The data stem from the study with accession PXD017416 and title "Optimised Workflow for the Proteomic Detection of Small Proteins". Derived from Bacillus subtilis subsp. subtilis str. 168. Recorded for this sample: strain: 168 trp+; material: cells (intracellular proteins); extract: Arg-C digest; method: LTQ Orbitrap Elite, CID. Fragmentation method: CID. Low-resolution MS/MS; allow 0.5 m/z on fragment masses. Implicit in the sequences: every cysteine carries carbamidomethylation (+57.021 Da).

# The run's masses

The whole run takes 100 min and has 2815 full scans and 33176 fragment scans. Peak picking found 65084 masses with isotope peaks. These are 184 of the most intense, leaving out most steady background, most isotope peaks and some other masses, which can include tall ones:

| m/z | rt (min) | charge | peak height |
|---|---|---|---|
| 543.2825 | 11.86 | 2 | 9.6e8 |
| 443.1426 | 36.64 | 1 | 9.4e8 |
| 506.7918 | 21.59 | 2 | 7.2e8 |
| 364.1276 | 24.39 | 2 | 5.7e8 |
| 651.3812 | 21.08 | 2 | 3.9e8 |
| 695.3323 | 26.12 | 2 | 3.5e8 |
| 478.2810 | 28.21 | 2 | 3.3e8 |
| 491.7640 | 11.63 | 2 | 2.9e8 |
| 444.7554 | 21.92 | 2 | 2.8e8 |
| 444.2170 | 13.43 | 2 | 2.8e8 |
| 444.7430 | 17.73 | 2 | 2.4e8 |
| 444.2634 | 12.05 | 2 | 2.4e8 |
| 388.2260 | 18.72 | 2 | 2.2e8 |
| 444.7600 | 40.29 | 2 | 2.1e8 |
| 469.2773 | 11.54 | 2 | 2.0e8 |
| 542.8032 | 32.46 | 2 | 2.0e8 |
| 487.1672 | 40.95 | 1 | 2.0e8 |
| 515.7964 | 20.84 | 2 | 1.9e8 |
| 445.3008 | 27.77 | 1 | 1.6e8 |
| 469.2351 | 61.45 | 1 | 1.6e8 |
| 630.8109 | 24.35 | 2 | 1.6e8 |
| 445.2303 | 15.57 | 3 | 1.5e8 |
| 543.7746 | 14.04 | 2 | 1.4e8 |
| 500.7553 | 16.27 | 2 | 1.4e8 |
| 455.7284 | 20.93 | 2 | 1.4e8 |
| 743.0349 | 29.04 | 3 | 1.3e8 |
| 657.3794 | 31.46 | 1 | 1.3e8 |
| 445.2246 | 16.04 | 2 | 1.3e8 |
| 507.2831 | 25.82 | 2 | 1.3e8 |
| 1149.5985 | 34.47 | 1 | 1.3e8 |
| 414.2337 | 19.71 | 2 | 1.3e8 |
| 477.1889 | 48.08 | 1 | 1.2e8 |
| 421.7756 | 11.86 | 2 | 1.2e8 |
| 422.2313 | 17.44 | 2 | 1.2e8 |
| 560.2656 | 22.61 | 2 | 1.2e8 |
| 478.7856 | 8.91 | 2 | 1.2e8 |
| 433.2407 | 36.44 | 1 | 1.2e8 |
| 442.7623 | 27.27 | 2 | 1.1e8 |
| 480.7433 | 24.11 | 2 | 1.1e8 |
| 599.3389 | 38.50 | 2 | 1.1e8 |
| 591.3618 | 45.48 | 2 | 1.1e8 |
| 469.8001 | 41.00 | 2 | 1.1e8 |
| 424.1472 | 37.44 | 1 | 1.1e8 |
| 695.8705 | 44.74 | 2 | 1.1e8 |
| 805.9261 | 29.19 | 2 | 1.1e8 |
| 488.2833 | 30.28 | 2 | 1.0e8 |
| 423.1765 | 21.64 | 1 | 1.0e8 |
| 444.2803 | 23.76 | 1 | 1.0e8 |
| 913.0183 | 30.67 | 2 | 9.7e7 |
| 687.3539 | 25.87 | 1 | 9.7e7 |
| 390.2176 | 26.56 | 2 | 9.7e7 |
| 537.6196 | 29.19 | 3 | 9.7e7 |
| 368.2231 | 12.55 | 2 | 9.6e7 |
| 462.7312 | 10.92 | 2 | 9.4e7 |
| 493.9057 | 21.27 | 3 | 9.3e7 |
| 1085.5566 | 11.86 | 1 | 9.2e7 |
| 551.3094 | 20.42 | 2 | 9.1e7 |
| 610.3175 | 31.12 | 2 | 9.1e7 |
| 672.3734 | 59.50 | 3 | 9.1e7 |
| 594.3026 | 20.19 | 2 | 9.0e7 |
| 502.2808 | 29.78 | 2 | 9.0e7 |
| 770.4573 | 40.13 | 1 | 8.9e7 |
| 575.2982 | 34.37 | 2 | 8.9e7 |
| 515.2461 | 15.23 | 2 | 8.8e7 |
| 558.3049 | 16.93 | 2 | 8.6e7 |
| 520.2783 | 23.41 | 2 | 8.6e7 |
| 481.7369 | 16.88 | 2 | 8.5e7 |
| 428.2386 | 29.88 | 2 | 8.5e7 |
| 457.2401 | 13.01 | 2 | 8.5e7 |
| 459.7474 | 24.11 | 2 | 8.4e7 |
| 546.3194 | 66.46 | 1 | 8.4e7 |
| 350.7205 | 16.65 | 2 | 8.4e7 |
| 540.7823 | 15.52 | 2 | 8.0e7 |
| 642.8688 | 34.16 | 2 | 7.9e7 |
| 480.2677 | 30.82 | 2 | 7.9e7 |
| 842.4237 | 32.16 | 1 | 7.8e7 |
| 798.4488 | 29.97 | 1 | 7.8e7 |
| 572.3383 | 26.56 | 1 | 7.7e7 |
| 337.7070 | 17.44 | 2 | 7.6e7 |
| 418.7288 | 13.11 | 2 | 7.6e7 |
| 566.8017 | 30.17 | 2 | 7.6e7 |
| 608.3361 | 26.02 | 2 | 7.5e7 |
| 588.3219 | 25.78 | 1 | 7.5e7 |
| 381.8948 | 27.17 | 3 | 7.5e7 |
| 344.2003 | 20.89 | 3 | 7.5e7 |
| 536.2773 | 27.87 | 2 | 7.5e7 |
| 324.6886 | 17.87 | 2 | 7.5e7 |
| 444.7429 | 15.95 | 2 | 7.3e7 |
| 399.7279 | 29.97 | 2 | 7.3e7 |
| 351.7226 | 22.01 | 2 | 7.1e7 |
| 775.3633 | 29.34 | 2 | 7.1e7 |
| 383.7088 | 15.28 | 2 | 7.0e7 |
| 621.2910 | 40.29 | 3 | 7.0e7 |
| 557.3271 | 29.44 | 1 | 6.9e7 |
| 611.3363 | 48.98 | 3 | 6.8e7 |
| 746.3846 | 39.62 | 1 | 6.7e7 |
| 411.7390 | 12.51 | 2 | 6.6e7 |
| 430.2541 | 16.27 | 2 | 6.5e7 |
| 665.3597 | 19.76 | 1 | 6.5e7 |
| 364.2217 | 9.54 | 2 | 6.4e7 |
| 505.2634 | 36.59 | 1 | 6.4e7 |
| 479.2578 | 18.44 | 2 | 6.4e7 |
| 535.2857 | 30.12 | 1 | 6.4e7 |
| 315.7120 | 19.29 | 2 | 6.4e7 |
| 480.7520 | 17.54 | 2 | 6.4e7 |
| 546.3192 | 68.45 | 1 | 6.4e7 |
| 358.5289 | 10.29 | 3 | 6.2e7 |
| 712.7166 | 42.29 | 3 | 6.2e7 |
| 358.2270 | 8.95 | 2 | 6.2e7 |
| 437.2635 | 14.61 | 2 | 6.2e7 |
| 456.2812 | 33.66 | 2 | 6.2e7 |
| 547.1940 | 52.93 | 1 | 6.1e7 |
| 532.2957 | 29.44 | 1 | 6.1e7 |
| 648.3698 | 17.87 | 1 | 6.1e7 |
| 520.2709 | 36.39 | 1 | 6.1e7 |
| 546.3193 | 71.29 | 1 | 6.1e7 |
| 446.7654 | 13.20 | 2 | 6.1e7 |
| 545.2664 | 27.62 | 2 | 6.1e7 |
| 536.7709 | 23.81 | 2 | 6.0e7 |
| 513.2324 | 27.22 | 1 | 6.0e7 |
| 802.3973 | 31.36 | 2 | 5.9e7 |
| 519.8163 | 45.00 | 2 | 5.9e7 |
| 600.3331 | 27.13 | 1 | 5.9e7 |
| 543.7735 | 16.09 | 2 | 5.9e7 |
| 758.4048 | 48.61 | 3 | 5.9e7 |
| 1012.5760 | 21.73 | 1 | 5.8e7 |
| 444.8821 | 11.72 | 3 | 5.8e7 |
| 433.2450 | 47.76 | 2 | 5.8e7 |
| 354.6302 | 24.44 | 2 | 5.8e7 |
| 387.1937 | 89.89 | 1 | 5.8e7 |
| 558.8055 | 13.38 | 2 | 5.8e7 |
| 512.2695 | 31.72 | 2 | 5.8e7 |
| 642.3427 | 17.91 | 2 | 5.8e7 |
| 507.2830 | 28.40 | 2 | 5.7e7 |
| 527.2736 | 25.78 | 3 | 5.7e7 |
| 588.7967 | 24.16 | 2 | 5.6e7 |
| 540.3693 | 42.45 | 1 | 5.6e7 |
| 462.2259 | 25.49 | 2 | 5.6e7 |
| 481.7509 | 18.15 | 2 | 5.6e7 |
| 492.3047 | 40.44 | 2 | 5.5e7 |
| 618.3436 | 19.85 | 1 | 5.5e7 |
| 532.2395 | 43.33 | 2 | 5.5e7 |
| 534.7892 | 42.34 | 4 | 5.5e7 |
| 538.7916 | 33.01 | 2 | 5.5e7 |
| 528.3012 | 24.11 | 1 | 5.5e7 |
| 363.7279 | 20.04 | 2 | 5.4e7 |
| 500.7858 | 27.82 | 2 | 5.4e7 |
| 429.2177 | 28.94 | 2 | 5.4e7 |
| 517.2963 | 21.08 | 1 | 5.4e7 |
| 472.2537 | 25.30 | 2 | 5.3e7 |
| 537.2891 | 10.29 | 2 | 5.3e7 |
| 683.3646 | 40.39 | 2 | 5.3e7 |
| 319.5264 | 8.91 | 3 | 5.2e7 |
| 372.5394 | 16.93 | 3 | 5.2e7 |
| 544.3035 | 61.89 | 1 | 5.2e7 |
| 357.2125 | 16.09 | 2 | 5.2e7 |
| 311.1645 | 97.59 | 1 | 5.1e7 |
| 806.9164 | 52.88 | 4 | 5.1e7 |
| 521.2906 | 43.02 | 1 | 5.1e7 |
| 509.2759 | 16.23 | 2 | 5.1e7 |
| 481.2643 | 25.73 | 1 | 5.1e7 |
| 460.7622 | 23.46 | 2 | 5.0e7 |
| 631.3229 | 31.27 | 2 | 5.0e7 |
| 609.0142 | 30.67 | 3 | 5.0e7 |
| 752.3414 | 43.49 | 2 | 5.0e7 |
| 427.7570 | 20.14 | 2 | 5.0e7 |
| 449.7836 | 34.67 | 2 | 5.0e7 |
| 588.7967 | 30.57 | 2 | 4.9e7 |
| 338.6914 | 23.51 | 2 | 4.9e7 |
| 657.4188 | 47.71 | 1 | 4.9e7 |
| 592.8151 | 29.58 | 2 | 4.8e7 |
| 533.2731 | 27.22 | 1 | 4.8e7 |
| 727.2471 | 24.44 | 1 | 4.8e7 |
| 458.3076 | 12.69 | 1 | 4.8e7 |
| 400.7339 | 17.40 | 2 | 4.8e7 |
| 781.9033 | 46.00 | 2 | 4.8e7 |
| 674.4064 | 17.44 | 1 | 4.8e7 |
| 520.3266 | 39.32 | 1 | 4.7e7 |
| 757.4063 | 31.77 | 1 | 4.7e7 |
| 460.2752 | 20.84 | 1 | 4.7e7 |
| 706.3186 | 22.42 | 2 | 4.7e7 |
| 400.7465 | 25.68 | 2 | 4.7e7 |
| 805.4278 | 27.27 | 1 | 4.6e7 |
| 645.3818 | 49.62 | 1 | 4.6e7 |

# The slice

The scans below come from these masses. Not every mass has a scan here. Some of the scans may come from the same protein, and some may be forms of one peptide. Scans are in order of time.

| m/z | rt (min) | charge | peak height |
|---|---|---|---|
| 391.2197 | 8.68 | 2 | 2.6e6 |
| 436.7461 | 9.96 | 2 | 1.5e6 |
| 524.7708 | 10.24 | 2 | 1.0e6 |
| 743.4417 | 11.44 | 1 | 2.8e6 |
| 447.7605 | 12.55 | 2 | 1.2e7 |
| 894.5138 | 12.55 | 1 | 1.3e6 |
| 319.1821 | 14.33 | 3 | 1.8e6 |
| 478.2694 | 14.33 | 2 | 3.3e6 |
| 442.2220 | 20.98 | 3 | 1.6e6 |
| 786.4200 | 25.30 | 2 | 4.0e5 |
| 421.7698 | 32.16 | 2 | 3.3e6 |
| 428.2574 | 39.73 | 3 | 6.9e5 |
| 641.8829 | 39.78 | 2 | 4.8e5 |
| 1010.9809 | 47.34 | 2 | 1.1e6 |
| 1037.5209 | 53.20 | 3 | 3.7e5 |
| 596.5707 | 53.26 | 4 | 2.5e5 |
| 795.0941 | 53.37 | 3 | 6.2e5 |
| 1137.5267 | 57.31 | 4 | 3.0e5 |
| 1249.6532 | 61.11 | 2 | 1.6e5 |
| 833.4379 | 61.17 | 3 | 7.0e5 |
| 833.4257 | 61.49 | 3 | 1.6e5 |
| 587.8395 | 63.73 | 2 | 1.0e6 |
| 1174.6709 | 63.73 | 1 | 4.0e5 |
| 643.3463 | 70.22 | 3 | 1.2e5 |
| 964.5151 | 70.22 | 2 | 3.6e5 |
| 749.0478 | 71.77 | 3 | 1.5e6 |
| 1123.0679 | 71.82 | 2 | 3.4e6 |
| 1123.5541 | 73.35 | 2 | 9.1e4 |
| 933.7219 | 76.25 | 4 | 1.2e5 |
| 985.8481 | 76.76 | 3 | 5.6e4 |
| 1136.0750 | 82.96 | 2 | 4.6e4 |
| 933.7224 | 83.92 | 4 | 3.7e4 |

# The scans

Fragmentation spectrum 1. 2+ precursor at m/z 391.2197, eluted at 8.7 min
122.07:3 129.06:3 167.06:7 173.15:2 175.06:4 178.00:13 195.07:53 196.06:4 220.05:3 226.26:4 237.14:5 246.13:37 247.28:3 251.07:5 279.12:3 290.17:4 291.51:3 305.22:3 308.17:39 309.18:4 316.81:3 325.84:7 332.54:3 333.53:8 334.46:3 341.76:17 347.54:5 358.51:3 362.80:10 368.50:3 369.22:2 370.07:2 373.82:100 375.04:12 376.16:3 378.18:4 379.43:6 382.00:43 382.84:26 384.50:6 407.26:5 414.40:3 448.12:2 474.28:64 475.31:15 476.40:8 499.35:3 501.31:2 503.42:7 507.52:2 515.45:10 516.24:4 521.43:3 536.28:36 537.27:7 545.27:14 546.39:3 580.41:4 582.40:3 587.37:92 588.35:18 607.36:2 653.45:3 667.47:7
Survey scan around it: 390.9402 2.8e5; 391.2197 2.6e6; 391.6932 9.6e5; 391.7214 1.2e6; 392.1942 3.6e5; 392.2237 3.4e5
Proposed peptides:
  GHIVEAR | very high, 99%
From: Pyridoxal 5'-phosphate synthase subunit PdxS (pdxS, P37527)
Fragment annotation: 167.06: a2+ | 175.06: y1+ | 195.07: b2+ | 246.13: y2+ | 290.17: b3-H2O+ | 308.17: b3+ | 362.80: y6++ | 382.00: precursor-H2O++ | 407.26: b4+ | 474.28: y4+ | 475.31: y4+ iso1 | 536.28: b5+ | 537.27: b5+ iso1 | 587.37: y5+ | 588.35: y5+ iso1 | 607.36: b6+

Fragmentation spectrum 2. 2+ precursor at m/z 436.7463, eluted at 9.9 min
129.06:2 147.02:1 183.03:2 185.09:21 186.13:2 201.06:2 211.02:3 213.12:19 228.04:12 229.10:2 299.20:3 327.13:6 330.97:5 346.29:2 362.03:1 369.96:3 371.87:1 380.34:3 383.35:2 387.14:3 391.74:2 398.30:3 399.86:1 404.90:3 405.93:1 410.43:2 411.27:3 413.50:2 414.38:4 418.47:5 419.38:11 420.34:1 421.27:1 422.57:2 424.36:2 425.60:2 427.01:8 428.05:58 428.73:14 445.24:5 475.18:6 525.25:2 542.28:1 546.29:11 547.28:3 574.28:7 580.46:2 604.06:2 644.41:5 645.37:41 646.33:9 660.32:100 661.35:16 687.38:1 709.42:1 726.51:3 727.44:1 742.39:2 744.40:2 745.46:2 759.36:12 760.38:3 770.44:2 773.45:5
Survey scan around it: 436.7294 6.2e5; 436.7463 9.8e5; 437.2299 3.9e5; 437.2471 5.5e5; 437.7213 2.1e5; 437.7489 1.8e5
Proposed peptides:
  VINAEQAK | very high, 99%
From: Pyridoxal 5'-phosphate synthase subunit PdxS (pdxS, P37527)
Fragment annotation: 185.09: a2+ | 213.12: b2+ | 299.20: a3+ | 327.13: b3+ | 346.29: y3+ | 380.34: b4-H2O+ | 398.30: b4+ | 428.05: precursor-H2O++ | 428.73: precursor-NH3++ | 475.18: y4+ | 546.29: y5+ | 547.28: y5+ iso1 | 660.32: y6+ | 661.35: y6+ iso1 | 773.45: y7+

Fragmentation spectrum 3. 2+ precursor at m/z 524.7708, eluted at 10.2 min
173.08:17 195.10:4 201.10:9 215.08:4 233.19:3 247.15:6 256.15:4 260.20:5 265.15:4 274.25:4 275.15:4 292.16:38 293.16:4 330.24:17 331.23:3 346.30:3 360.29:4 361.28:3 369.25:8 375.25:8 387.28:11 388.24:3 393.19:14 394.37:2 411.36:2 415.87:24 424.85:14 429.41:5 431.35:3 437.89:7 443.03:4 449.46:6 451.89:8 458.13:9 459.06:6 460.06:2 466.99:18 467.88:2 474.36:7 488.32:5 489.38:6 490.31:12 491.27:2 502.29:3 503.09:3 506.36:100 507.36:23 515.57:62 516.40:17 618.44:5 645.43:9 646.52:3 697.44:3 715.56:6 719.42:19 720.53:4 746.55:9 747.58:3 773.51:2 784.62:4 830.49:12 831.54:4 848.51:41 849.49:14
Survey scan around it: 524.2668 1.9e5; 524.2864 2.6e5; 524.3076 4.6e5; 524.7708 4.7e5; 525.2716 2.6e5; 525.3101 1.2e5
Proposed peptides: not identified

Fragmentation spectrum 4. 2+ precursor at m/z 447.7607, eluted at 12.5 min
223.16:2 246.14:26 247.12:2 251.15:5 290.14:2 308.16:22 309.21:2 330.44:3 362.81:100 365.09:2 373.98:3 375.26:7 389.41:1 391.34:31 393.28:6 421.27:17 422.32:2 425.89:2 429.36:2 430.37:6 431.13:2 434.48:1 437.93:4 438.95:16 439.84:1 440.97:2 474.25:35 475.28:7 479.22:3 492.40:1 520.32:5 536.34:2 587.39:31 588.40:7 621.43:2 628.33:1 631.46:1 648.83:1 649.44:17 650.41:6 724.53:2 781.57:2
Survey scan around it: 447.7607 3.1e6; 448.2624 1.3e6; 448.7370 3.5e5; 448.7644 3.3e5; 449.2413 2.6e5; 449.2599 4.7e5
Relative to scan 1, this peptide measures about 113.08 Da heavier. Recurring here: that scan's y2+, y4+, y5+ and y6++. Moved by the same mass: scan 1's b2+ to 308.16 (b3+ here), b3+ to 421.27 (b4+ here), b4+ to 520.32 (b5+ here), b5+ to 649.44 (b6+ here).
Proposed peptides:
  IGHIVEAR | very high, 99%
From: Pyridoxal 5'-phosphate synthase subunit PdxS (pdxS, P37527)
Fragment annotation: 246.14: y2+ | 308.16: b3+ | 362.81: y6++ | 375.26: y3+ | 391.34: y7++ | 393.28: a4+ | 421.27: b4+ | 422.32: b4+ iso1 | 438.95: precursor-H2O++ | 474.25: y4+ | 475.28: y4+ iso1 | 520.32: b5+ | 587.39: y5+ | 588.40: y5+ iso1 | 649.44: b6+ | 650.41: b6+ iso1 | 724.53: y6+

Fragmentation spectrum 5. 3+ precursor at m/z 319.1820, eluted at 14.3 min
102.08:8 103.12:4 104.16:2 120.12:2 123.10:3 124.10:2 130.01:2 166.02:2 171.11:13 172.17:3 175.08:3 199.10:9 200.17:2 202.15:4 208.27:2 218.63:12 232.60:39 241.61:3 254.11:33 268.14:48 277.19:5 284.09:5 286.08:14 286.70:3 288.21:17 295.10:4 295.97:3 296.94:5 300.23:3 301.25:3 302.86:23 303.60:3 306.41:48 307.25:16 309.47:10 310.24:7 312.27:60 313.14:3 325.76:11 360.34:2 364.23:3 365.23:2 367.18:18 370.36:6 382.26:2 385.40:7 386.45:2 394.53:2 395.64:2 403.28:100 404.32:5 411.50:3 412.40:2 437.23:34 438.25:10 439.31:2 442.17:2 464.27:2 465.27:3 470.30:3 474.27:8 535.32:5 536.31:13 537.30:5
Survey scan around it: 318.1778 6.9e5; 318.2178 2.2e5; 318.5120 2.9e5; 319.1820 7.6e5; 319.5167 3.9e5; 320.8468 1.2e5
Proposed peptides:
  ERVPADIR | very high, 99%
From: Pyridoxal 5'-phosphate synthase subunit PdxS (pdxS, P37527)
Fragment annotation: 102.08: a1+ | 175.08: y1+ | 232.60: b4-H2O++ | 241.61: b4++ | 268.14: b2-H2O+ or b5-H2O++ | 286.08: b2+ or y5++ | 288.21: y2+ | 325.76: b6-H2O++ | 367.18: b3-H2O+ | 403.28: y3+ | 404.32: y3+ iso1 | 474.27: y4+ | 536.31: b5-NH3+ | 537.30: b5-NH3+ iso1

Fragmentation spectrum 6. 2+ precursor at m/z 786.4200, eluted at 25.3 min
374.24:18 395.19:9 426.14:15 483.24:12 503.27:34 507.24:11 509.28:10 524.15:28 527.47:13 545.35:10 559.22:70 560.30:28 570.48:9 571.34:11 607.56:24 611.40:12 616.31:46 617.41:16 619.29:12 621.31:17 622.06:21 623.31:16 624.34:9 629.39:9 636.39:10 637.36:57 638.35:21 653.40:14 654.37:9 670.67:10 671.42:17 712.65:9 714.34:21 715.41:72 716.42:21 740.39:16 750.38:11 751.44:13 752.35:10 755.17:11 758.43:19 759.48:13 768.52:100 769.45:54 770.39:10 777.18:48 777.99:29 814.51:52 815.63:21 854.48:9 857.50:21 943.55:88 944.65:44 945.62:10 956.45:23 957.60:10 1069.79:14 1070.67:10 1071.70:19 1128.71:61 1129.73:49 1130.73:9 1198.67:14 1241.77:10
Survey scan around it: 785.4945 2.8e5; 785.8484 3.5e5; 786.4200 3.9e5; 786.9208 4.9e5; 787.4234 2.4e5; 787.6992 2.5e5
Proposed peptides:
  GSGELGKEVVIEAQR | very high, 99%
From: Formate-dependent phosphoribosylglycinamide formyltransferase (purT, P39771)
Fragment annotation: 374.24: y3+ | 426.14: b5-H2O+ | 483.24: b6-H2O+ | 503.27: y4+ | 611.40: b7-H2O+ | 616.31: y5+ | 617.41: y5+ iso1 | 629.39: b7+ | 715.41: y6+ | 716.42: y6+ iso1 | 740.39: b8-H2O+ | 758.43: b8+ | 777.18: precursor-H2O++ | 814.51: y7+ | 815.63: y7+ iso1 | 857.50: b9+ | 943.55: y8+ | 944.65: y8+ iso1 | 956.45: b10+ | 957.60: b10+ iso1 | 1071.70: y9+ | 1128.71: y10+ | 1129.73: y10+ iso1 | 1198.67: b12+ | 1241.77: y11+

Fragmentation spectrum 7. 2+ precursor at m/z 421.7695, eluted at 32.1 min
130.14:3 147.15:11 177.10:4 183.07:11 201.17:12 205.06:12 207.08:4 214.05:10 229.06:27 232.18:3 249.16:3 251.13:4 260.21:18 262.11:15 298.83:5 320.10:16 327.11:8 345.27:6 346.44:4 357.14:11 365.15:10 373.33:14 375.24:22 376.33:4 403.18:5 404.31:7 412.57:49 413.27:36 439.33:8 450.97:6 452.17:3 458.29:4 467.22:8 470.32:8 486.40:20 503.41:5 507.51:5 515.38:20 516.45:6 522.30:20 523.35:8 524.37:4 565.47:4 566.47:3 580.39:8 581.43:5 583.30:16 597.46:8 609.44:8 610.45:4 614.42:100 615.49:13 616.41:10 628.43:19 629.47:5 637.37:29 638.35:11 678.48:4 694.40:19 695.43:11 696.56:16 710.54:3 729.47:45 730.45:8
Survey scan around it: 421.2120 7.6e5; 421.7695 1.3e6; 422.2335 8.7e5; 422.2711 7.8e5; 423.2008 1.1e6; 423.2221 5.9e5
Proposed peptides:
  LDQLILK | very high, 99%
From: Formate-dependent phosphoribosylglycinamide formyltransferase (purT, P39771)
Fragment annotation: 130.14: y1-NH3+ | 147.15: y1+ | 201.17: a2+ | 229.06: b2+ | 260.21: y2+ | 357.14: b3+ | 373.33: y3+ | 412.57: precursor-H2O++ | 470.32: b4+ | 486.40: y4+ | 583.30: b5+ | 597.46: y5-NH3+ | 614.42: y5+ | 615.49: y5+ iso1 | 678.48: b6-H2O+ | 696.56: b6+ | 729.47: y6+ | 730.45: y6+ iso1

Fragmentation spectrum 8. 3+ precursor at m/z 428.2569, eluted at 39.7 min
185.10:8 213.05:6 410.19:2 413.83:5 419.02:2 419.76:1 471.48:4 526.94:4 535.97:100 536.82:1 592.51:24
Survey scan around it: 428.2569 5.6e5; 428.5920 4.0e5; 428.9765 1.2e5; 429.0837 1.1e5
Proposed peptides:
  VLEDLSLKIPR | high, 85%
From: Polyketide biosynthesis acyl-carrier-protein AcpK (acpK, Q7PC63)
Fragment annotation: 185.10: a2+ | 213.05: b2+ | 413.83: y7++ | 471.48: y8++ | 526.94: y9-H2O++ | 535.97: y9++ | 592.51: y10++

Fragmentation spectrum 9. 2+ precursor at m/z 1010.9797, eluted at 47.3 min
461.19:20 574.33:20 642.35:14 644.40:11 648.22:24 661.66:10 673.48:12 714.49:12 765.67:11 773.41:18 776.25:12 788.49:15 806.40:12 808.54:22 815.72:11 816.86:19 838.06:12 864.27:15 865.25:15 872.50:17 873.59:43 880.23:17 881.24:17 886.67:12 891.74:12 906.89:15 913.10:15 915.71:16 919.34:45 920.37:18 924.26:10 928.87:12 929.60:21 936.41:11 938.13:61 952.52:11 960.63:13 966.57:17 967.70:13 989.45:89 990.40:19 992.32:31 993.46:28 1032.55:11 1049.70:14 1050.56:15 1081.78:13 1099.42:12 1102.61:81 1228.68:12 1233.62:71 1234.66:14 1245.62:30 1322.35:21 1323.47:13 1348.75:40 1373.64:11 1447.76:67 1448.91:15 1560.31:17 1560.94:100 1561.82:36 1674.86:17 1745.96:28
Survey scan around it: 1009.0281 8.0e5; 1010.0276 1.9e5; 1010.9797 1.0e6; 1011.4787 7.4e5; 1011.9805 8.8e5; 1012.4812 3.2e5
Proposed peptides:
  GMAEMQKGGVIMDVINAEQ | very high, 99%
From: Pyridoxal 5'-phosphate synthase subunit PdxS (pdxS, P37527)
Fragment annotation: 461.19: y4+ | 574.33: y5+ | 648.22: b6+ | 673.48: y6+ | 776.25: b7+ | 788.49: y7+ | 816.86: y15++ | 838.06: b16++ | 872.50: b9-H2O+ or y16-H2O++ | 873.59: b17++ | 919.34: y8+ | 920.37: y8+ iso1 | 938.13: b18++ | 989.45: b10+ | 990.40: b10+ iso1 | 1032.55: y9+ | 1102.61: b11+ | 1228.68: y12-NH3+ | 1233.62: b12+ | 1234.66: b12+ iso1 | 1245.62: y12+ | 1348.75: b13+ | 1373.64: y13+ | 1447.76: b14+ | 1448.91: b14+ iso1 | 1560.94: b15+ | 1561.82: b15+ iso1 | 1674.86: b16+ | 1745.96: b17+

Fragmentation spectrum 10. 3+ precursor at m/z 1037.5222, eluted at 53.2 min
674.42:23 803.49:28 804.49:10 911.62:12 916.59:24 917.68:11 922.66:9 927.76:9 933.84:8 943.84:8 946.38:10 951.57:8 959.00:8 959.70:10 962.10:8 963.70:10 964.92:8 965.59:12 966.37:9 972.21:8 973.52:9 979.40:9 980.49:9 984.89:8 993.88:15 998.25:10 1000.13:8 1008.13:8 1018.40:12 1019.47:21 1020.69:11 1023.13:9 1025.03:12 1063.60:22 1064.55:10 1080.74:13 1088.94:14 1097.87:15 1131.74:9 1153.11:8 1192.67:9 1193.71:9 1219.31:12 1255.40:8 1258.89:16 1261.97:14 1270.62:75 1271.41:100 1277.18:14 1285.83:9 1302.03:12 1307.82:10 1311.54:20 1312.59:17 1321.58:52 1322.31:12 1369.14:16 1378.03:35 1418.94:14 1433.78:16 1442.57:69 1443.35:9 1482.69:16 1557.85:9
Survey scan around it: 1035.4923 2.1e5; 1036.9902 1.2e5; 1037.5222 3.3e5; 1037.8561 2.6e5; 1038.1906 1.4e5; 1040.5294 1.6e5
Proposed peptides:
  IIEITPNGIVDKQ[Deamidated]MSYDEFLENADVQK | moderate, 80%
From: Uncharacterized ABC transporter ATP-binding protein YkpA (ykpA, O31716), if the peptide is right
Fragment annotation: 674.42: y6+ | 803.49: y7+ | 804.49: y7+ iso1 | 916.59: y8+ | 917.68: y8+ iso1 | 951.57: b9+ | 973.52: y16++ | 1000.13: y26+++ | 1063.60: y9+ | 1064.55: y9+ iso1 | 1080.74: y18++ | 1192.67: y10+ | 1193.71: y10+ iso1 | 1219.31: b21++ | 1271.41: y22++ | 1307.82: y11+ | 1321.58: y23++ | 1369.14: b24++ or y24-H2O++ | 1378.03: y24++ | 1418.94: b25++ | 1442.57: y25++ | 1482.69: b26++ | 1557.85: y13+

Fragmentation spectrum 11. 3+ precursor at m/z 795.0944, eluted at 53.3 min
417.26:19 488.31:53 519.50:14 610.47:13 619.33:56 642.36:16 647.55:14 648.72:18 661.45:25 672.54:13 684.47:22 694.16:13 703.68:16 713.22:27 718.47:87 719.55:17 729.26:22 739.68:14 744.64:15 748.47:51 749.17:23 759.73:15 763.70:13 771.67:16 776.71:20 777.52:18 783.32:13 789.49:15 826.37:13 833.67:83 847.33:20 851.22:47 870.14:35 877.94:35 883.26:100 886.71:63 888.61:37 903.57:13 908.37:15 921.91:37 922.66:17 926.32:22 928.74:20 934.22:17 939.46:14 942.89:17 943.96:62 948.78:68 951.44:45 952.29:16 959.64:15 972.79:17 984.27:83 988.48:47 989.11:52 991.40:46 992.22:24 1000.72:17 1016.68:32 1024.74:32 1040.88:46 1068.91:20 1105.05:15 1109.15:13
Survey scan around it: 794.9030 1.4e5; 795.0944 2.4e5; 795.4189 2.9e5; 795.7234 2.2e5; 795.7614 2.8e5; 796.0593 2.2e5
Proposed peptides:
  VINAEQAKIAEEAGAVAVMALER | very high, 99%
From: Pyridoxal 5'-phosphate synthase subunit PdxS (pdxS, P37527)
Fragment annotation: 417.26: y3+ | 488.31: y4+ | 619.33: y5+ | 684.47: b13++ | 713.22: b14++ | 718.47: y6+ | 719.55: y6+ iso1 | 748.47: b15++ | 789.49: y7+ | 833.67: b17++ | 883.26: b18++ | 888.61: y8+ | 948.78: b19++ | 959.64: y9+ | 984.27: b20++ | 1016.68: y10+ | 1040.88: b21++ | 1105.05: b22++

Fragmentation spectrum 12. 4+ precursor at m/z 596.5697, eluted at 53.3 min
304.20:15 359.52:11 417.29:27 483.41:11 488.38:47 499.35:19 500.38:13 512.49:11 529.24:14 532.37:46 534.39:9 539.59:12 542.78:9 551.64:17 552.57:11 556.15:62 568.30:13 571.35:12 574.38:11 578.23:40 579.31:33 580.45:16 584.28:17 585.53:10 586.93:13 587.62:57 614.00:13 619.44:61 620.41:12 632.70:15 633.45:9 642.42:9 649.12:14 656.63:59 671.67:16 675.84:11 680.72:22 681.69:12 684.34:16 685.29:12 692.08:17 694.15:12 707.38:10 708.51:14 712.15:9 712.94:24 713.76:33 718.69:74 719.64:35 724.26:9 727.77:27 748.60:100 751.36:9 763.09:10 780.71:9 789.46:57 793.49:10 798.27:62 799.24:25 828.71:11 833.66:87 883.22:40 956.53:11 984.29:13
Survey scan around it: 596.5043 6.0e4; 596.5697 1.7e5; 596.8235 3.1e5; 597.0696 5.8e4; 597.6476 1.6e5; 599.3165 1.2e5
Same neutral mass as scan 11, at another charge and at about the same time. Recurring here: scan 11's b15++, b17++, b18++, b20++, y3+, y4+, y5+ and y7+.
Proposed peptides:
  VINAEQAKIAEEAGAVAVMALER | very high, 99%
From: Pyridoxal 5'-phosphate synthase subunit PdxS (pdxS, P37527)
Fragment annotation: 304.20: y2+ | 417.29: y3+ | 488.38: y4+ | 499.35: a5+ | 619.44: y5+ | 620.41: y5+ iso1 | 649.12: b12++ | 684.34: b13++ | 712.94: b14++ | 748.60: b15++ | 789.46: y7+ | 798.27: b16++ | 833.66: b17++ | 883.22: b18++ | 984.29: b20++

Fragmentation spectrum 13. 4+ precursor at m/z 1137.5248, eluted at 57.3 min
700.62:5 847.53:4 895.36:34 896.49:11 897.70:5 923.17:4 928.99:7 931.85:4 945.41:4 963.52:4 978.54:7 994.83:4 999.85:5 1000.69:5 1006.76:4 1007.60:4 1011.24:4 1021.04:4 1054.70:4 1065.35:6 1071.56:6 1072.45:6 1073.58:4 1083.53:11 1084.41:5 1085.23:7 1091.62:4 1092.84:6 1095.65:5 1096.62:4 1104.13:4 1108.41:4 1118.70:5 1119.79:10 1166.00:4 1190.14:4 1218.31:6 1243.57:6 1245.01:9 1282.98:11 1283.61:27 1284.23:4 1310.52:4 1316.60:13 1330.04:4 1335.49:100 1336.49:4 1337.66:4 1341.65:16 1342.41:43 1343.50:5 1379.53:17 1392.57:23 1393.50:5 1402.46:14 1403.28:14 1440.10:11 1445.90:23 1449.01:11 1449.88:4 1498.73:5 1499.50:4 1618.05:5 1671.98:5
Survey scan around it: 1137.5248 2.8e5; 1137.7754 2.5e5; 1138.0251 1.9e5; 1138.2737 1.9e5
Proposed peptides:
  VLEAMGVDYIDESEVLTPADEEFHLNKN[Deamidated]EYTVPFVCGCR | very low, 35%
  VLEAMGVDYIDESEVLTPADEEFHLN[Deamidated]KNEYTVPFVCGCR | very low, 30%
  VLEAMGVDYIDESEVLTPADEEFHLNKNEYTVPFVCGCR selected as M+1 | very low, 5%
From: Pyridoxal 5'-phosphate synthase subunit PdxS (pdxS, P37527), if the peptide is right
Fragment annotation for the first candidate: 895.36: y7+ | 896.49: y7+ iso1 | 978.54: b9+ | 1091.62: b10+ | 1095.65: y9+ | 1096.62: y9+ iso1 | 1283.61: y32+++ | 1316.60: y33+++ | 1335.49: b12+ or y34+++ | 1342.41: y22++ | 1392.57: y23++ | 1402.46: b25++ | 1445.90: y37+++ | 1449.01: y24++ | 1498.73: y25++

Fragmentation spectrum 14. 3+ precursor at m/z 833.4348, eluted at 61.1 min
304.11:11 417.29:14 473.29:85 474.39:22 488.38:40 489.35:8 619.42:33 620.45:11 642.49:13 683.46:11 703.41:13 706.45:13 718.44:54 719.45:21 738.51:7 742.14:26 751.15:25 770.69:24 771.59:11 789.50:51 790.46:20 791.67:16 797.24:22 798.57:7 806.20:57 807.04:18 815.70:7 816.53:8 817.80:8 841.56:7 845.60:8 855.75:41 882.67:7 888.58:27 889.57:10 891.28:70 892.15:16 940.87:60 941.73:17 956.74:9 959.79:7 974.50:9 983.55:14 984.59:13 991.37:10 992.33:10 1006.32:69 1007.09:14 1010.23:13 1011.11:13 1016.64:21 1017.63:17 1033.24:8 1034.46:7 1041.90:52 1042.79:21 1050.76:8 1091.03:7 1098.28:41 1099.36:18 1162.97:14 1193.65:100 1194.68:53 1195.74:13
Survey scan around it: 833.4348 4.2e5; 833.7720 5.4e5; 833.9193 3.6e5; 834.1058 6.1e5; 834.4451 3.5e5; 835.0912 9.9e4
Against scan 11, the neutral mass is about 115.02 Da heavier. Recurring here: that scan's y3+, y4+, y5+, y6+, y7+, y8+, y9+ and y10+. Shifted by that mass, divided by the ion's charge: that scan's b13++ to 742.14 (b14++ here), b14++ to 770.69 (b15++ here), b15++ to 806.20 (b16++ here), b17++ to 891.28 (b18++ here), b18++ to 940.87 (b19++ here).
Proposed peptides:
  DVINAEQAKIAEEAGAVAVMALER | very high, 99%
From: Pyridoxal 5'-phosphate synthase subunit PdxS (pdxS, P37527)
Fragment annotation: 304.11: y2+ | 417.29: y3+ | 488.38: y4+ | 489.35: y4+ iso1 | 619.42: y5+ | 620.45: y5+ iso1 | 706.45: b13++ | 718.44: y6+ | 719.45: y6+ iso1 | 742.14: b14++ | 770.69: b15++ | 789.50: y7+ | 790.46: y7+ iso1 | 806.20: b16++ | 841.56: b8+ | 855.75: b17++ | 888.58: y8+ | 889.57: y8+ iso1 | 891.28: b18++ | 940.87: b19++ | 959.79: y9+ | 1006.32: b20++ | 1016.64: y10+ | 1041.90: b21++ | 1098.28: b22++ | 1162.97: b23++

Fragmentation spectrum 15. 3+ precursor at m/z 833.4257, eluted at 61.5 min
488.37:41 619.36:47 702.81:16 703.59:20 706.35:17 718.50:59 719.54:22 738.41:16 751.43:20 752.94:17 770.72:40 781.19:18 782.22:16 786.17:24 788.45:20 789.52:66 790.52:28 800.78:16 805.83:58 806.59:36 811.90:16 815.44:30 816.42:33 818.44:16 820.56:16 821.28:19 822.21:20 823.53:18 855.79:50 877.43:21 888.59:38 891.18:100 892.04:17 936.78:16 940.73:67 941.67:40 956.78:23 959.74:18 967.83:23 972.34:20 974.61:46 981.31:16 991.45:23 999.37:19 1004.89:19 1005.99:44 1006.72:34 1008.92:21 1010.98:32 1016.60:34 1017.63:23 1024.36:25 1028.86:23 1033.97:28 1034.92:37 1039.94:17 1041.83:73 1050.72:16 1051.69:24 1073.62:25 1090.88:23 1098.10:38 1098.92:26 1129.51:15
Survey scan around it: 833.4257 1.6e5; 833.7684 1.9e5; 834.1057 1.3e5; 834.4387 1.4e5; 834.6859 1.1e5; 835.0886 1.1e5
Same precursor as scan 14 and at about the same time. Shared peaks include that scan's b22++, y4+, y5+, y6+, y7+, y8+, y9+ and y10+.
Proposed peptides:
  DVINAEQAKIAEEAGAVAVMALER | high, 90%
From: Pyridoxal 5'-phosphate synthase subunit PdxS (pdxS, P37527)
Fragment annotation: 488.37: y4+ | 619.36: y5+ | 706.35: b13++ | 718.50: y6+ | 719.54: y6+ iso1 | 770.72: b15++ | 789.52: y7+ | 790.52: y7+ iso1 | 805.83: b16++ | 855.79: b17++ | 888.59: y8+ | 891.18: b18++ | 940.73: b19++ | 959.74: y9+ | 1005.99: b20++ | 1016.60: y10+ | 1017.63: y10+ iso1 | 1041.83: b21++ | 1098.10: b22++

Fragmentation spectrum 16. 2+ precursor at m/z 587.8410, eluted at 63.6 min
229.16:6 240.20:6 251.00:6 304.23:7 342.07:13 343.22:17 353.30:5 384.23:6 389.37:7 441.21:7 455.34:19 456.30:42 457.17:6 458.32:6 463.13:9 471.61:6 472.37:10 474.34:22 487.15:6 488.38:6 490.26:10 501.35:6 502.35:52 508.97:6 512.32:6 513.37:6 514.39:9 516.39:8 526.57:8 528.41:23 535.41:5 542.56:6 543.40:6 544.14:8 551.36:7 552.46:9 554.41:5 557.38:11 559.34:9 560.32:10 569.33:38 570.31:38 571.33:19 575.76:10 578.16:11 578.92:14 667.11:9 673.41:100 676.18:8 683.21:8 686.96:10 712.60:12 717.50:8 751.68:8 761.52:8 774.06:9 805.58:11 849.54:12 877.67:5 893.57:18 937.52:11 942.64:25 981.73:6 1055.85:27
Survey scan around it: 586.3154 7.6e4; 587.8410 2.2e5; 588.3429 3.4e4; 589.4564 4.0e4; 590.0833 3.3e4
Proposed peptides:
  AILGFPITEIT | very high, 98%
From: Formate-dependent phosphoribosylglycinamide formyltransferase (purT, P39771)
Fragment annotation: 463.13: y4+ | 502.35: b5+ | 578.92: precursor-H2O++ | 673.41: y6+ | 712.60: b7+ | 877.67: y8+ | 942.64: b9+ | 1055.85: b10+

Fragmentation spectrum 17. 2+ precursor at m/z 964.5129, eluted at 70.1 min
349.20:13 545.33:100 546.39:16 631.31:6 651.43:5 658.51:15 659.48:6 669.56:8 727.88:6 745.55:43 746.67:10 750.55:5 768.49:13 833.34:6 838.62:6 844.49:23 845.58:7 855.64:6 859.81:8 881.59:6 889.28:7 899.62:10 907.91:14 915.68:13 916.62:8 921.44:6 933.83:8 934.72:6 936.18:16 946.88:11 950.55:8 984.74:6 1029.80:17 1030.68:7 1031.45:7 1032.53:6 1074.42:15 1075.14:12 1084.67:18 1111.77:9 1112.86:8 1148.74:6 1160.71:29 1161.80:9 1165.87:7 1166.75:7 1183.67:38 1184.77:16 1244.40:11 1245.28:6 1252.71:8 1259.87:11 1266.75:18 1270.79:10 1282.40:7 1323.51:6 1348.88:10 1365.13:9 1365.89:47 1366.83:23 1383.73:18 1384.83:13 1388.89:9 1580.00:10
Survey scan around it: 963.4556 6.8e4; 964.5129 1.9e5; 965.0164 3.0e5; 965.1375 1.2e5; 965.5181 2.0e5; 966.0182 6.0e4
Proposed peptides:
  PTIVEEVMNAVSIPVMAK | very high, 99%
From: Pyridoxal 5'-phosphate synthase subunit PdxS (pdxS, P37527)
Fragment annotation: 349.20: y3+ | 545.33: y5+ | 546.39: y5+ iso1 | 651.43: b6-H2O+ | 658.51: y6+ | 659.48: y6+ iso1 | 669.56: b6+ | 745.55: y7+ | 746.67: y7+ iso1 | 750.55: b7-H2O+ | 768.49: b7+ | 844.49: y8+ | 845.58: y8+ iso1 | 881.59: b8-H2O+ | 899.62: b8+ | 915.68: y9+ | 916.62: y9+ iso1 | 1029.80: y10+ | 1030.68: y10+ iso1 | 1084.67: b10+ | 1160.71: y11+ | 1161.80: y11+ iso1 | 1165.87: b11-H2O+ | 1166.75: b11-NH3+ | 1183.67: b11+ | 1184.77: b11+ iso1 | 1252.71: b12-H2O+ | 1259.87: y12+ | 1270.79: b12+ | 1365.89: b13-H2O+ | 1383.73: b13+ | 1384.83: b13+ iso1 | 1388.89: y13+ | 1580.00: b15+

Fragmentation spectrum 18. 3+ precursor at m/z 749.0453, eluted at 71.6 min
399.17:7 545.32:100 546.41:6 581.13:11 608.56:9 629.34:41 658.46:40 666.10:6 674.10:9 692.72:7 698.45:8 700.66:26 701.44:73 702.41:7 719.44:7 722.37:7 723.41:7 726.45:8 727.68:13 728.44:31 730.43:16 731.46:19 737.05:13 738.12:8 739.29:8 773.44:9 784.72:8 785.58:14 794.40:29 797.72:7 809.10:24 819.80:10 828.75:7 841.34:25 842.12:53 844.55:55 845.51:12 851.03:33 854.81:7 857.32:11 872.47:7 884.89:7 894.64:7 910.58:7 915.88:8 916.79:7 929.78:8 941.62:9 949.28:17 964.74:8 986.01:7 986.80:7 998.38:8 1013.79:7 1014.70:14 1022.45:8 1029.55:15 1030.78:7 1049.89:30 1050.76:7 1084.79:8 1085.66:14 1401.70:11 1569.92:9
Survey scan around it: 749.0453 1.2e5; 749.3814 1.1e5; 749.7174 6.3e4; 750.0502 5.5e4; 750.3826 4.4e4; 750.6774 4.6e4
Relative to scan 17, this peptide measures about 317.10 Da heavier. Shared peaks include that scan's y5+, y6+, y8+ and y10+. Moved by the same mass: scan 17's b7+ to 1085.66 (b10+ here), b10+ to 1401.70 (b13+ here).
Proposed peptides:
  MADPTIVEEVMNAVSIPVMAK | very high, 99%
From: Pyridoxal 5'-phosphate synthase subunit PdxS (pdxS, P37527)
Fragment annotation: 545.32: y5+ | 546.41: y5+ iso1 | 581.13: y11++ | 629.34: b6+ | 658.46: y6+ | 666.10: b12++ | 701.44: b13++ | 728.44: b7+ | 785.58: b15-H2O++ | 794.40: b15++ | 809.10: y15++ | 842.12: b16-H2O++ | 844.55: y8+ | 845.51: y8+ iso1 | 851.03: b16++ | 915.88: y17++ | 949.28: b18++ | 964.74: y18++ | 1014.70: b19++ | 1022.45: y19++ | 1029.55: y10+ | 1049.89: b20++ | 1085.66: b10+ | 1401.70: b13+

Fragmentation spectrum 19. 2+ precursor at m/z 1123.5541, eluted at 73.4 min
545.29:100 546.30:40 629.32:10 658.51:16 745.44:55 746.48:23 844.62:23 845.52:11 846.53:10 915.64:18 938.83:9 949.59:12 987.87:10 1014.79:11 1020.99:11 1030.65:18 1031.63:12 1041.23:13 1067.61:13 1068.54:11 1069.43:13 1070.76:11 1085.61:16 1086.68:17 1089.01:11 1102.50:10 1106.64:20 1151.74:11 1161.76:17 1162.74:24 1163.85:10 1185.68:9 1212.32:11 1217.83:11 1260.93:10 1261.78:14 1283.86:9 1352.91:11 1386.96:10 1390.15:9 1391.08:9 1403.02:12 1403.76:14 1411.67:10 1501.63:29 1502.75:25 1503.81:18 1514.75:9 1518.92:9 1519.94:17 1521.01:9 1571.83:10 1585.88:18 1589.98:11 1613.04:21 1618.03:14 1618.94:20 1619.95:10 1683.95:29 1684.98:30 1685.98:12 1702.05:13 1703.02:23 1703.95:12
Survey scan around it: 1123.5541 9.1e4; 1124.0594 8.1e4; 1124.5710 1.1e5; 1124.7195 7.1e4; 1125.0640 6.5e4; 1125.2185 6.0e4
Compared with scan 18, the neutral mass is about 0.98 Da heavier. Recurring here: scan 18's b6+, b10+, y5+, y6+ and y8+.
Proposed peptides:
  MADPTIVEEVMN[Deamidated]AVSIPVMAK | very high, 98%
From: Pyridoxal 5'-phosphate synthase subunit PdxS (pdxS, P37527)
Fragment annotation: 545.29: y5+ | 546.30: y5+ iso1 | 629.32: b6+ | 658.51: y6+ | 745.44: y7+ | 746.48: y7+ iso1 | 844.62: y8+ | 845.52: y8+ iso1 | 915.64: y9+ | 1030.65: y10+ | 1031.63: y10+ iso1 | 1067.61: b10-H2O+ | 1068.54: b10-H2O+ iso1 | 1085.61: b10+ | 1161.76: y11+ | 1260.93: y12+ | 1501.63: b14+ | 1502.75: b14+ iso1 | 1518.92: y14+ | 1571.83: b15-NH3+ | 1618.03: y15+ | 1683.95: b16-H2O+ | 1684.98: b16-H2O+ iso1 | 1702.05: b16+

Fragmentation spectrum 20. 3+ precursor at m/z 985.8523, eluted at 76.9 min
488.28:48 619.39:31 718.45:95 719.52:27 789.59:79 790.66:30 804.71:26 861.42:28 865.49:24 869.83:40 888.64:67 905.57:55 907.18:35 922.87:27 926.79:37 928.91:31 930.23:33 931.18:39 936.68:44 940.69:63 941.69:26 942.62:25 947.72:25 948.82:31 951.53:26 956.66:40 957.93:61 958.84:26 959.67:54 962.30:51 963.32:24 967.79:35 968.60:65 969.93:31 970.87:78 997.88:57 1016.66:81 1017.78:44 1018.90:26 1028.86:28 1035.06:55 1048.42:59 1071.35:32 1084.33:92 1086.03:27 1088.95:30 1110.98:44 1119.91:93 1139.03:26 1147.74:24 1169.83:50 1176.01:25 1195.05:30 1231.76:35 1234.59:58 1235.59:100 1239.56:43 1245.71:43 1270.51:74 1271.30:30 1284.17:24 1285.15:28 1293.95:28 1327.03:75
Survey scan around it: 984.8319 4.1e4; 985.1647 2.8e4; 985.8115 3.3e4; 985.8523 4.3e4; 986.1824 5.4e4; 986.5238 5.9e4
Relative to scan 14, the neutral mass is about 457.25 Da heavier. The peaks in common include that scan's y4+, y5+, y6+, y7+, y8+, y9+ and y10+. Shifted by that mass, divided by the ion's charge: that scan's b14++ to 970.87 (b19++ here), b17++ to 1084.33 (b22++ here), b18++ to 1119.91 (b23++ here), b21++ to 1270.51 (b26++ here), b22++ to 1327.03 (b27++ here).
Proposed peptides:
  GGVIMDVINAEQAKIAEEAGAVAVMALER | high, 90%
From: Pyridoxal 5'-phosphate synthase subunit PdxS (pdxS, P37527)
Fragment annotation: 488.28: y4+ | 619.39: y5+ | 718.45: y6+ | 719.52: y6+ iso1 | 789.59: y7+ | 790.66: y7+ iso1 | 888.64: y8+ | 959.67: y9+ | 970.87: b19++ | 1016.66: y10+ | 1017.78: y10+ iso1 | 1084.33: b22++ | 1086.03: y21++ | 1119.91: b23++ | 1270.51: b26++ | 1327.03: b27++

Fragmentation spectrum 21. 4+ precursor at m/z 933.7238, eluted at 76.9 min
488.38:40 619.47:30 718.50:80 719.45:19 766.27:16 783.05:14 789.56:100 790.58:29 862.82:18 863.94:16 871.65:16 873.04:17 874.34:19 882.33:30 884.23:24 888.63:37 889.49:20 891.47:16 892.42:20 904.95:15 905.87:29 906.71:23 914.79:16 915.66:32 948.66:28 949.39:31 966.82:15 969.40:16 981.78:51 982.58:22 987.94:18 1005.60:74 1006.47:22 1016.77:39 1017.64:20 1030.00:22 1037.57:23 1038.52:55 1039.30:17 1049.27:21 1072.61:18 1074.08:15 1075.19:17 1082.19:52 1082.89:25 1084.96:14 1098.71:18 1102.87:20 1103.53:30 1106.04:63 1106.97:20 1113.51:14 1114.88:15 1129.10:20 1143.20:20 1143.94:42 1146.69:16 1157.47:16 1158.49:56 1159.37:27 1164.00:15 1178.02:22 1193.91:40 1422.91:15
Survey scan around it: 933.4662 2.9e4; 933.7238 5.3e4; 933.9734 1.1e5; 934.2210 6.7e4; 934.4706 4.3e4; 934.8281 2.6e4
Proposed peptides:
  GMAEMQKGGVIMDVINAEQAKIAEEAGAVAVMALER selected as M+1 | low, 60%
  GMAEMQ[Deamidated]KGGVIMDVINAEQAKIAEEAGAVAVMALER | very low, 10%
  GMAEMQKGGVIMDVINAEQ[Deamidated]AKIAEEAGAVAVMALER | very low, 5%
  GMAEMQKGGVIMDVIN[Deamidated]AEQAKIAEEAGAVAVMALER | very low, 5%
From: Pyridoxal 5'-phosphate synthase subunit PdxS (pdxS, P37527)
Fragment annotation for the first candidate: 488.38: y4+ | 619.47: y5+ | 718.50: y6+ | 719.45: y6+ iso1 | 789.56: y7+ | 790.58: y7+ iso1 | 888.63: y8+ | 889.49: y8+ iso1 | 981.78: b29+++ | 1005.60: b30+++ | 1016.77: y10+ | 1017.64: y10+ iso1 | 1037.57: b20++ | 1038.52: b31+++ | 1082.19: b32+++ | 1106.04: b33+++ | 1158.49: b22++ | 1193.91: b23++

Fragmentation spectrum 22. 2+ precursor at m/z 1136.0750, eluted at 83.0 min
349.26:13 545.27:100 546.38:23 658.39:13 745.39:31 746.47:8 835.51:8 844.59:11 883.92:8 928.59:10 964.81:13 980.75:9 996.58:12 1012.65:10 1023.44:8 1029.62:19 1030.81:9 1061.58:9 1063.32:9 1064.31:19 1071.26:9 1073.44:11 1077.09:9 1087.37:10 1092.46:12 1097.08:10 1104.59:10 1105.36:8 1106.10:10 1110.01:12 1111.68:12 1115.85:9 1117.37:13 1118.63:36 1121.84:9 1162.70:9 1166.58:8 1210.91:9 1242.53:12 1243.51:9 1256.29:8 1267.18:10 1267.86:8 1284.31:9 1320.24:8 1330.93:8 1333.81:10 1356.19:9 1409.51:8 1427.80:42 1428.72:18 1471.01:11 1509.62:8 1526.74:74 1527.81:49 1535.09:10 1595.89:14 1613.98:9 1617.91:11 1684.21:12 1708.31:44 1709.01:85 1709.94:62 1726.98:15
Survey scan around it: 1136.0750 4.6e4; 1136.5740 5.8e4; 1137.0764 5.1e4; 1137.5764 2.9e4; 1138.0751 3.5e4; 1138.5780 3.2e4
Compared with scan 18, the neutral mass is about 26.02 Da heavier. The peaks in common include scan 18's y5+, y6+, y8+, y10+ and y18++. Moved by the same mass: that scan's b10+ to 1111.68, b13+ to 1427.80.
Proposed peptides:
  [Delta:H(2)C(2)]-MADPTIVEEVMNAVSIPVMAK | high, 90%
From: Pyridoxal 5'-phosphate synthase subunit PdxS (pdxS, P37527)
Fragment annotation: 349.26: y3+ | 545.27: y5+ | 546.38: y5+ iso1 | 658.39: y6+ | 745.39: y7+ | 746.47: y7+ iso1 | 844.59: y8+ | 964.81: y18++ | 1012.65: b9+ or y10-NH3+ | 1029.62: y10+ | 1030.81: y10+ iso1 | 1111.68: b10+ | 1242.53: b11+ | 1243.51: b11+ iso1 | 1409.51: b13-H2O+ | 1427.80: b13+ | 1428.72: b13+ iso1 | 1509.62: b14-NH3+ | 1526.74: b14+ | 1527.81: b14+ iso1 | 1595.89: b15-H2O+ | 1613.98: b15+ | 1726.98: b16+

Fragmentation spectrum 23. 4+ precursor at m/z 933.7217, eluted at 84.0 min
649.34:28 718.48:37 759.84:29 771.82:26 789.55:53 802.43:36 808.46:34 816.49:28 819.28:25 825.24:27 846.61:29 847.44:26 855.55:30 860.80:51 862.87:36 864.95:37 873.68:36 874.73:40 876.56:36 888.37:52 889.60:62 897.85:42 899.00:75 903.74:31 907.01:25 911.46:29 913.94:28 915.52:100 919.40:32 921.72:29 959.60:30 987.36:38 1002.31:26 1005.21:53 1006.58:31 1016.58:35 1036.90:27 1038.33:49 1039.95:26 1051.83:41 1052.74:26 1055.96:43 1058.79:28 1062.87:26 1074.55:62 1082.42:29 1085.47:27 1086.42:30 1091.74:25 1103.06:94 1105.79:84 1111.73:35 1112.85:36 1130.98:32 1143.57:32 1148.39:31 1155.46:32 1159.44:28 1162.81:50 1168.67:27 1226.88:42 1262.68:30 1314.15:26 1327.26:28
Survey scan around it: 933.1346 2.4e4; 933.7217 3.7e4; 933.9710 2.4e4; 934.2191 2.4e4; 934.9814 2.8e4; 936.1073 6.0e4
Proposed peptides:
  GMAEMQKGGVIMDVINAEQAKIAEEAGAVAVMALER selected as M+1 | moderate, 65%
  GMAEMQ[Deamidated]KGGVIMDVINAEQAKIAEEAGAVAVMALER | very low, 10%
  GMAEMQKGGVIMDVIN[Deamidated]AEQAKIAEEAGAVAVMALER | very low, 5%
  GMAEMQKGGVIMDVINAEQ[Deamidated]AKIAEEAGAVAVMALER | very low, 5%
From: Pyridoxal 5'-phosphate synthase subunit PdxS (pdxS, P37527)
Fragment annotation for the first candidate: 718.48: y6+ | 789.55: y7+ | 816.49: b8-NH3+ | 873.68: b17++ | 888.37: y8+ | 959.60: y9+ | 1002.31: b19++ | 1016.58: y10+ | 1086.42: y21++

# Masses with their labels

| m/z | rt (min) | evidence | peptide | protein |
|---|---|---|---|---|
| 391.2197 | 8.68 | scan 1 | GHIVEAR | pdxS |
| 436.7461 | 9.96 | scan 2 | VINAEQAK | pdxS |
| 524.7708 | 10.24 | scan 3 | not assigned | - |
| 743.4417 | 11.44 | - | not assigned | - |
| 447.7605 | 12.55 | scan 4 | IGHIVEAR | pdxS |
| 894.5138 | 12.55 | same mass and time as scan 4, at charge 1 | IGHIVEAR | pdxS |
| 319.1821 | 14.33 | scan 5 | ERVPADIR | pdxS |
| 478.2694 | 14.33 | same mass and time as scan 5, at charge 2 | ERVPADIR | pdxS |
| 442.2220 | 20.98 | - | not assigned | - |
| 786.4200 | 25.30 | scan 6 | GSGELGKEVVIEAQR | purT |
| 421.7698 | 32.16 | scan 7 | LDQLILK | purT |
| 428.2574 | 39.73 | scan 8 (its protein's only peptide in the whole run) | VLEDLSLKIPR | acpK (rests on one peptide) |
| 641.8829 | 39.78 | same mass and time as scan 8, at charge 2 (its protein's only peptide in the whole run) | VLEDLSLKIPR | acpK (rests on one peptide) |
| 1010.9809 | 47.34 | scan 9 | GMAEMQKGGVIMDVINAEQ | pdxS |
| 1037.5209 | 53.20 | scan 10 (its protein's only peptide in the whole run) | IIEITPNGIVDKQ[Deamidated]MSYDEFLENADVQK (uncertain) | ykpA, if the peptide is right (rests on one peptide) |
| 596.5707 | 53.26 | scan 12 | VINAEQAKIAEEAGAVAVMALER | pdxS |
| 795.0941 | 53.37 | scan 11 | VINAEQAKIAEEAGAVAVMALER | pdxS |
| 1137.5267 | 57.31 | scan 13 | VLEAMGVDYIDESEVLTPADEEFHLNKN[Deamidated]EYTVPFVCGCR (only a guess) | pdxS, if the peptide is right |
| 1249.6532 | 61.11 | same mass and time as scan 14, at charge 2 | DVINAEQAKIAEEAGAVAVMALER | pdxS |
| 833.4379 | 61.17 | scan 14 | DVINAEQAKIAEEAGAVAVMALER | pdxS |
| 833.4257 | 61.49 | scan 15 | DVINAEQAKIAEEAGAVAVMALER | pdxS |
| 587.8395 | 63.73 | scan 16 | AILGFPITEIT | purT |
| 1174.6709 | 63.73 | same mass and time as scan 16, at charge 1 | AILGFPITEIT | purT |
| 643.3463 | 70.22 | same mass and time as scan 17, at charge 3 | PTIVEEVMNAVSIPVMAK | pdxS |
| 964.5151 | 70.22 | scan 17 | PTIVEEVMNAVSIPVMAK | pdxS |
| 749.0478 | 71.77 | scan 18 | MADPTIVEEVMNAVSIPVMAK | pdxS |
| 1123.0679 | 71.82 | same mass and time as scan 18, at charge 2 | MADPTIVEEVMNAVSIPVMAK | pdxS |
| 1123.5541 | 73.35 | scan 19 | MADPTIVEEVMN[Deamidated]AVSIPVMAK | pdxS |
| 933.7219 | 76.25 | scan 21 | GMAEMQKGGVIMDVINAEQAKIAEEAGAVAVMALER selected as M+1 (modification uncertain) | pdxS |
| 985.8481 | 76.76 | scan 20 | GGVIMDVINAEQAKIAEEAGAVAVMALER | pdxS |
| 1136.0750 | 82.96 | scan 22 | [Delta:H(2)C(2)]-MADPTIVEEVMNAVSIPVMAK | pdxS |
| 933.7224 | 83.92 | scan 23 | GMAEMQKGGVIMDVINAEQAKIAEEAGAVAVMALER selected as M+1 (modification uncertain) | pdxS |

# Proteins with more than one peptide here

- Scans 1, 2, 4, 5, 9, 11, 12, 14, 15, 17, 18, 19, 20, 21, 22 and 23: 11 peptides of Pyridoxal 5'-phosphate synthase subunit PdxS (pdxS, P37527). These scans cover residues 12-53, 61-81 and 84-91 of its 294 residues. Scan 13 may belong here too.
- Scans 6, 7 and 16: 3 peptides of Formate-dependent phosphoribosylglycinamide formyltransferase (purT, P39771). These scans cover residues 11-25, 298-308 and 378-384 of its 384 residues.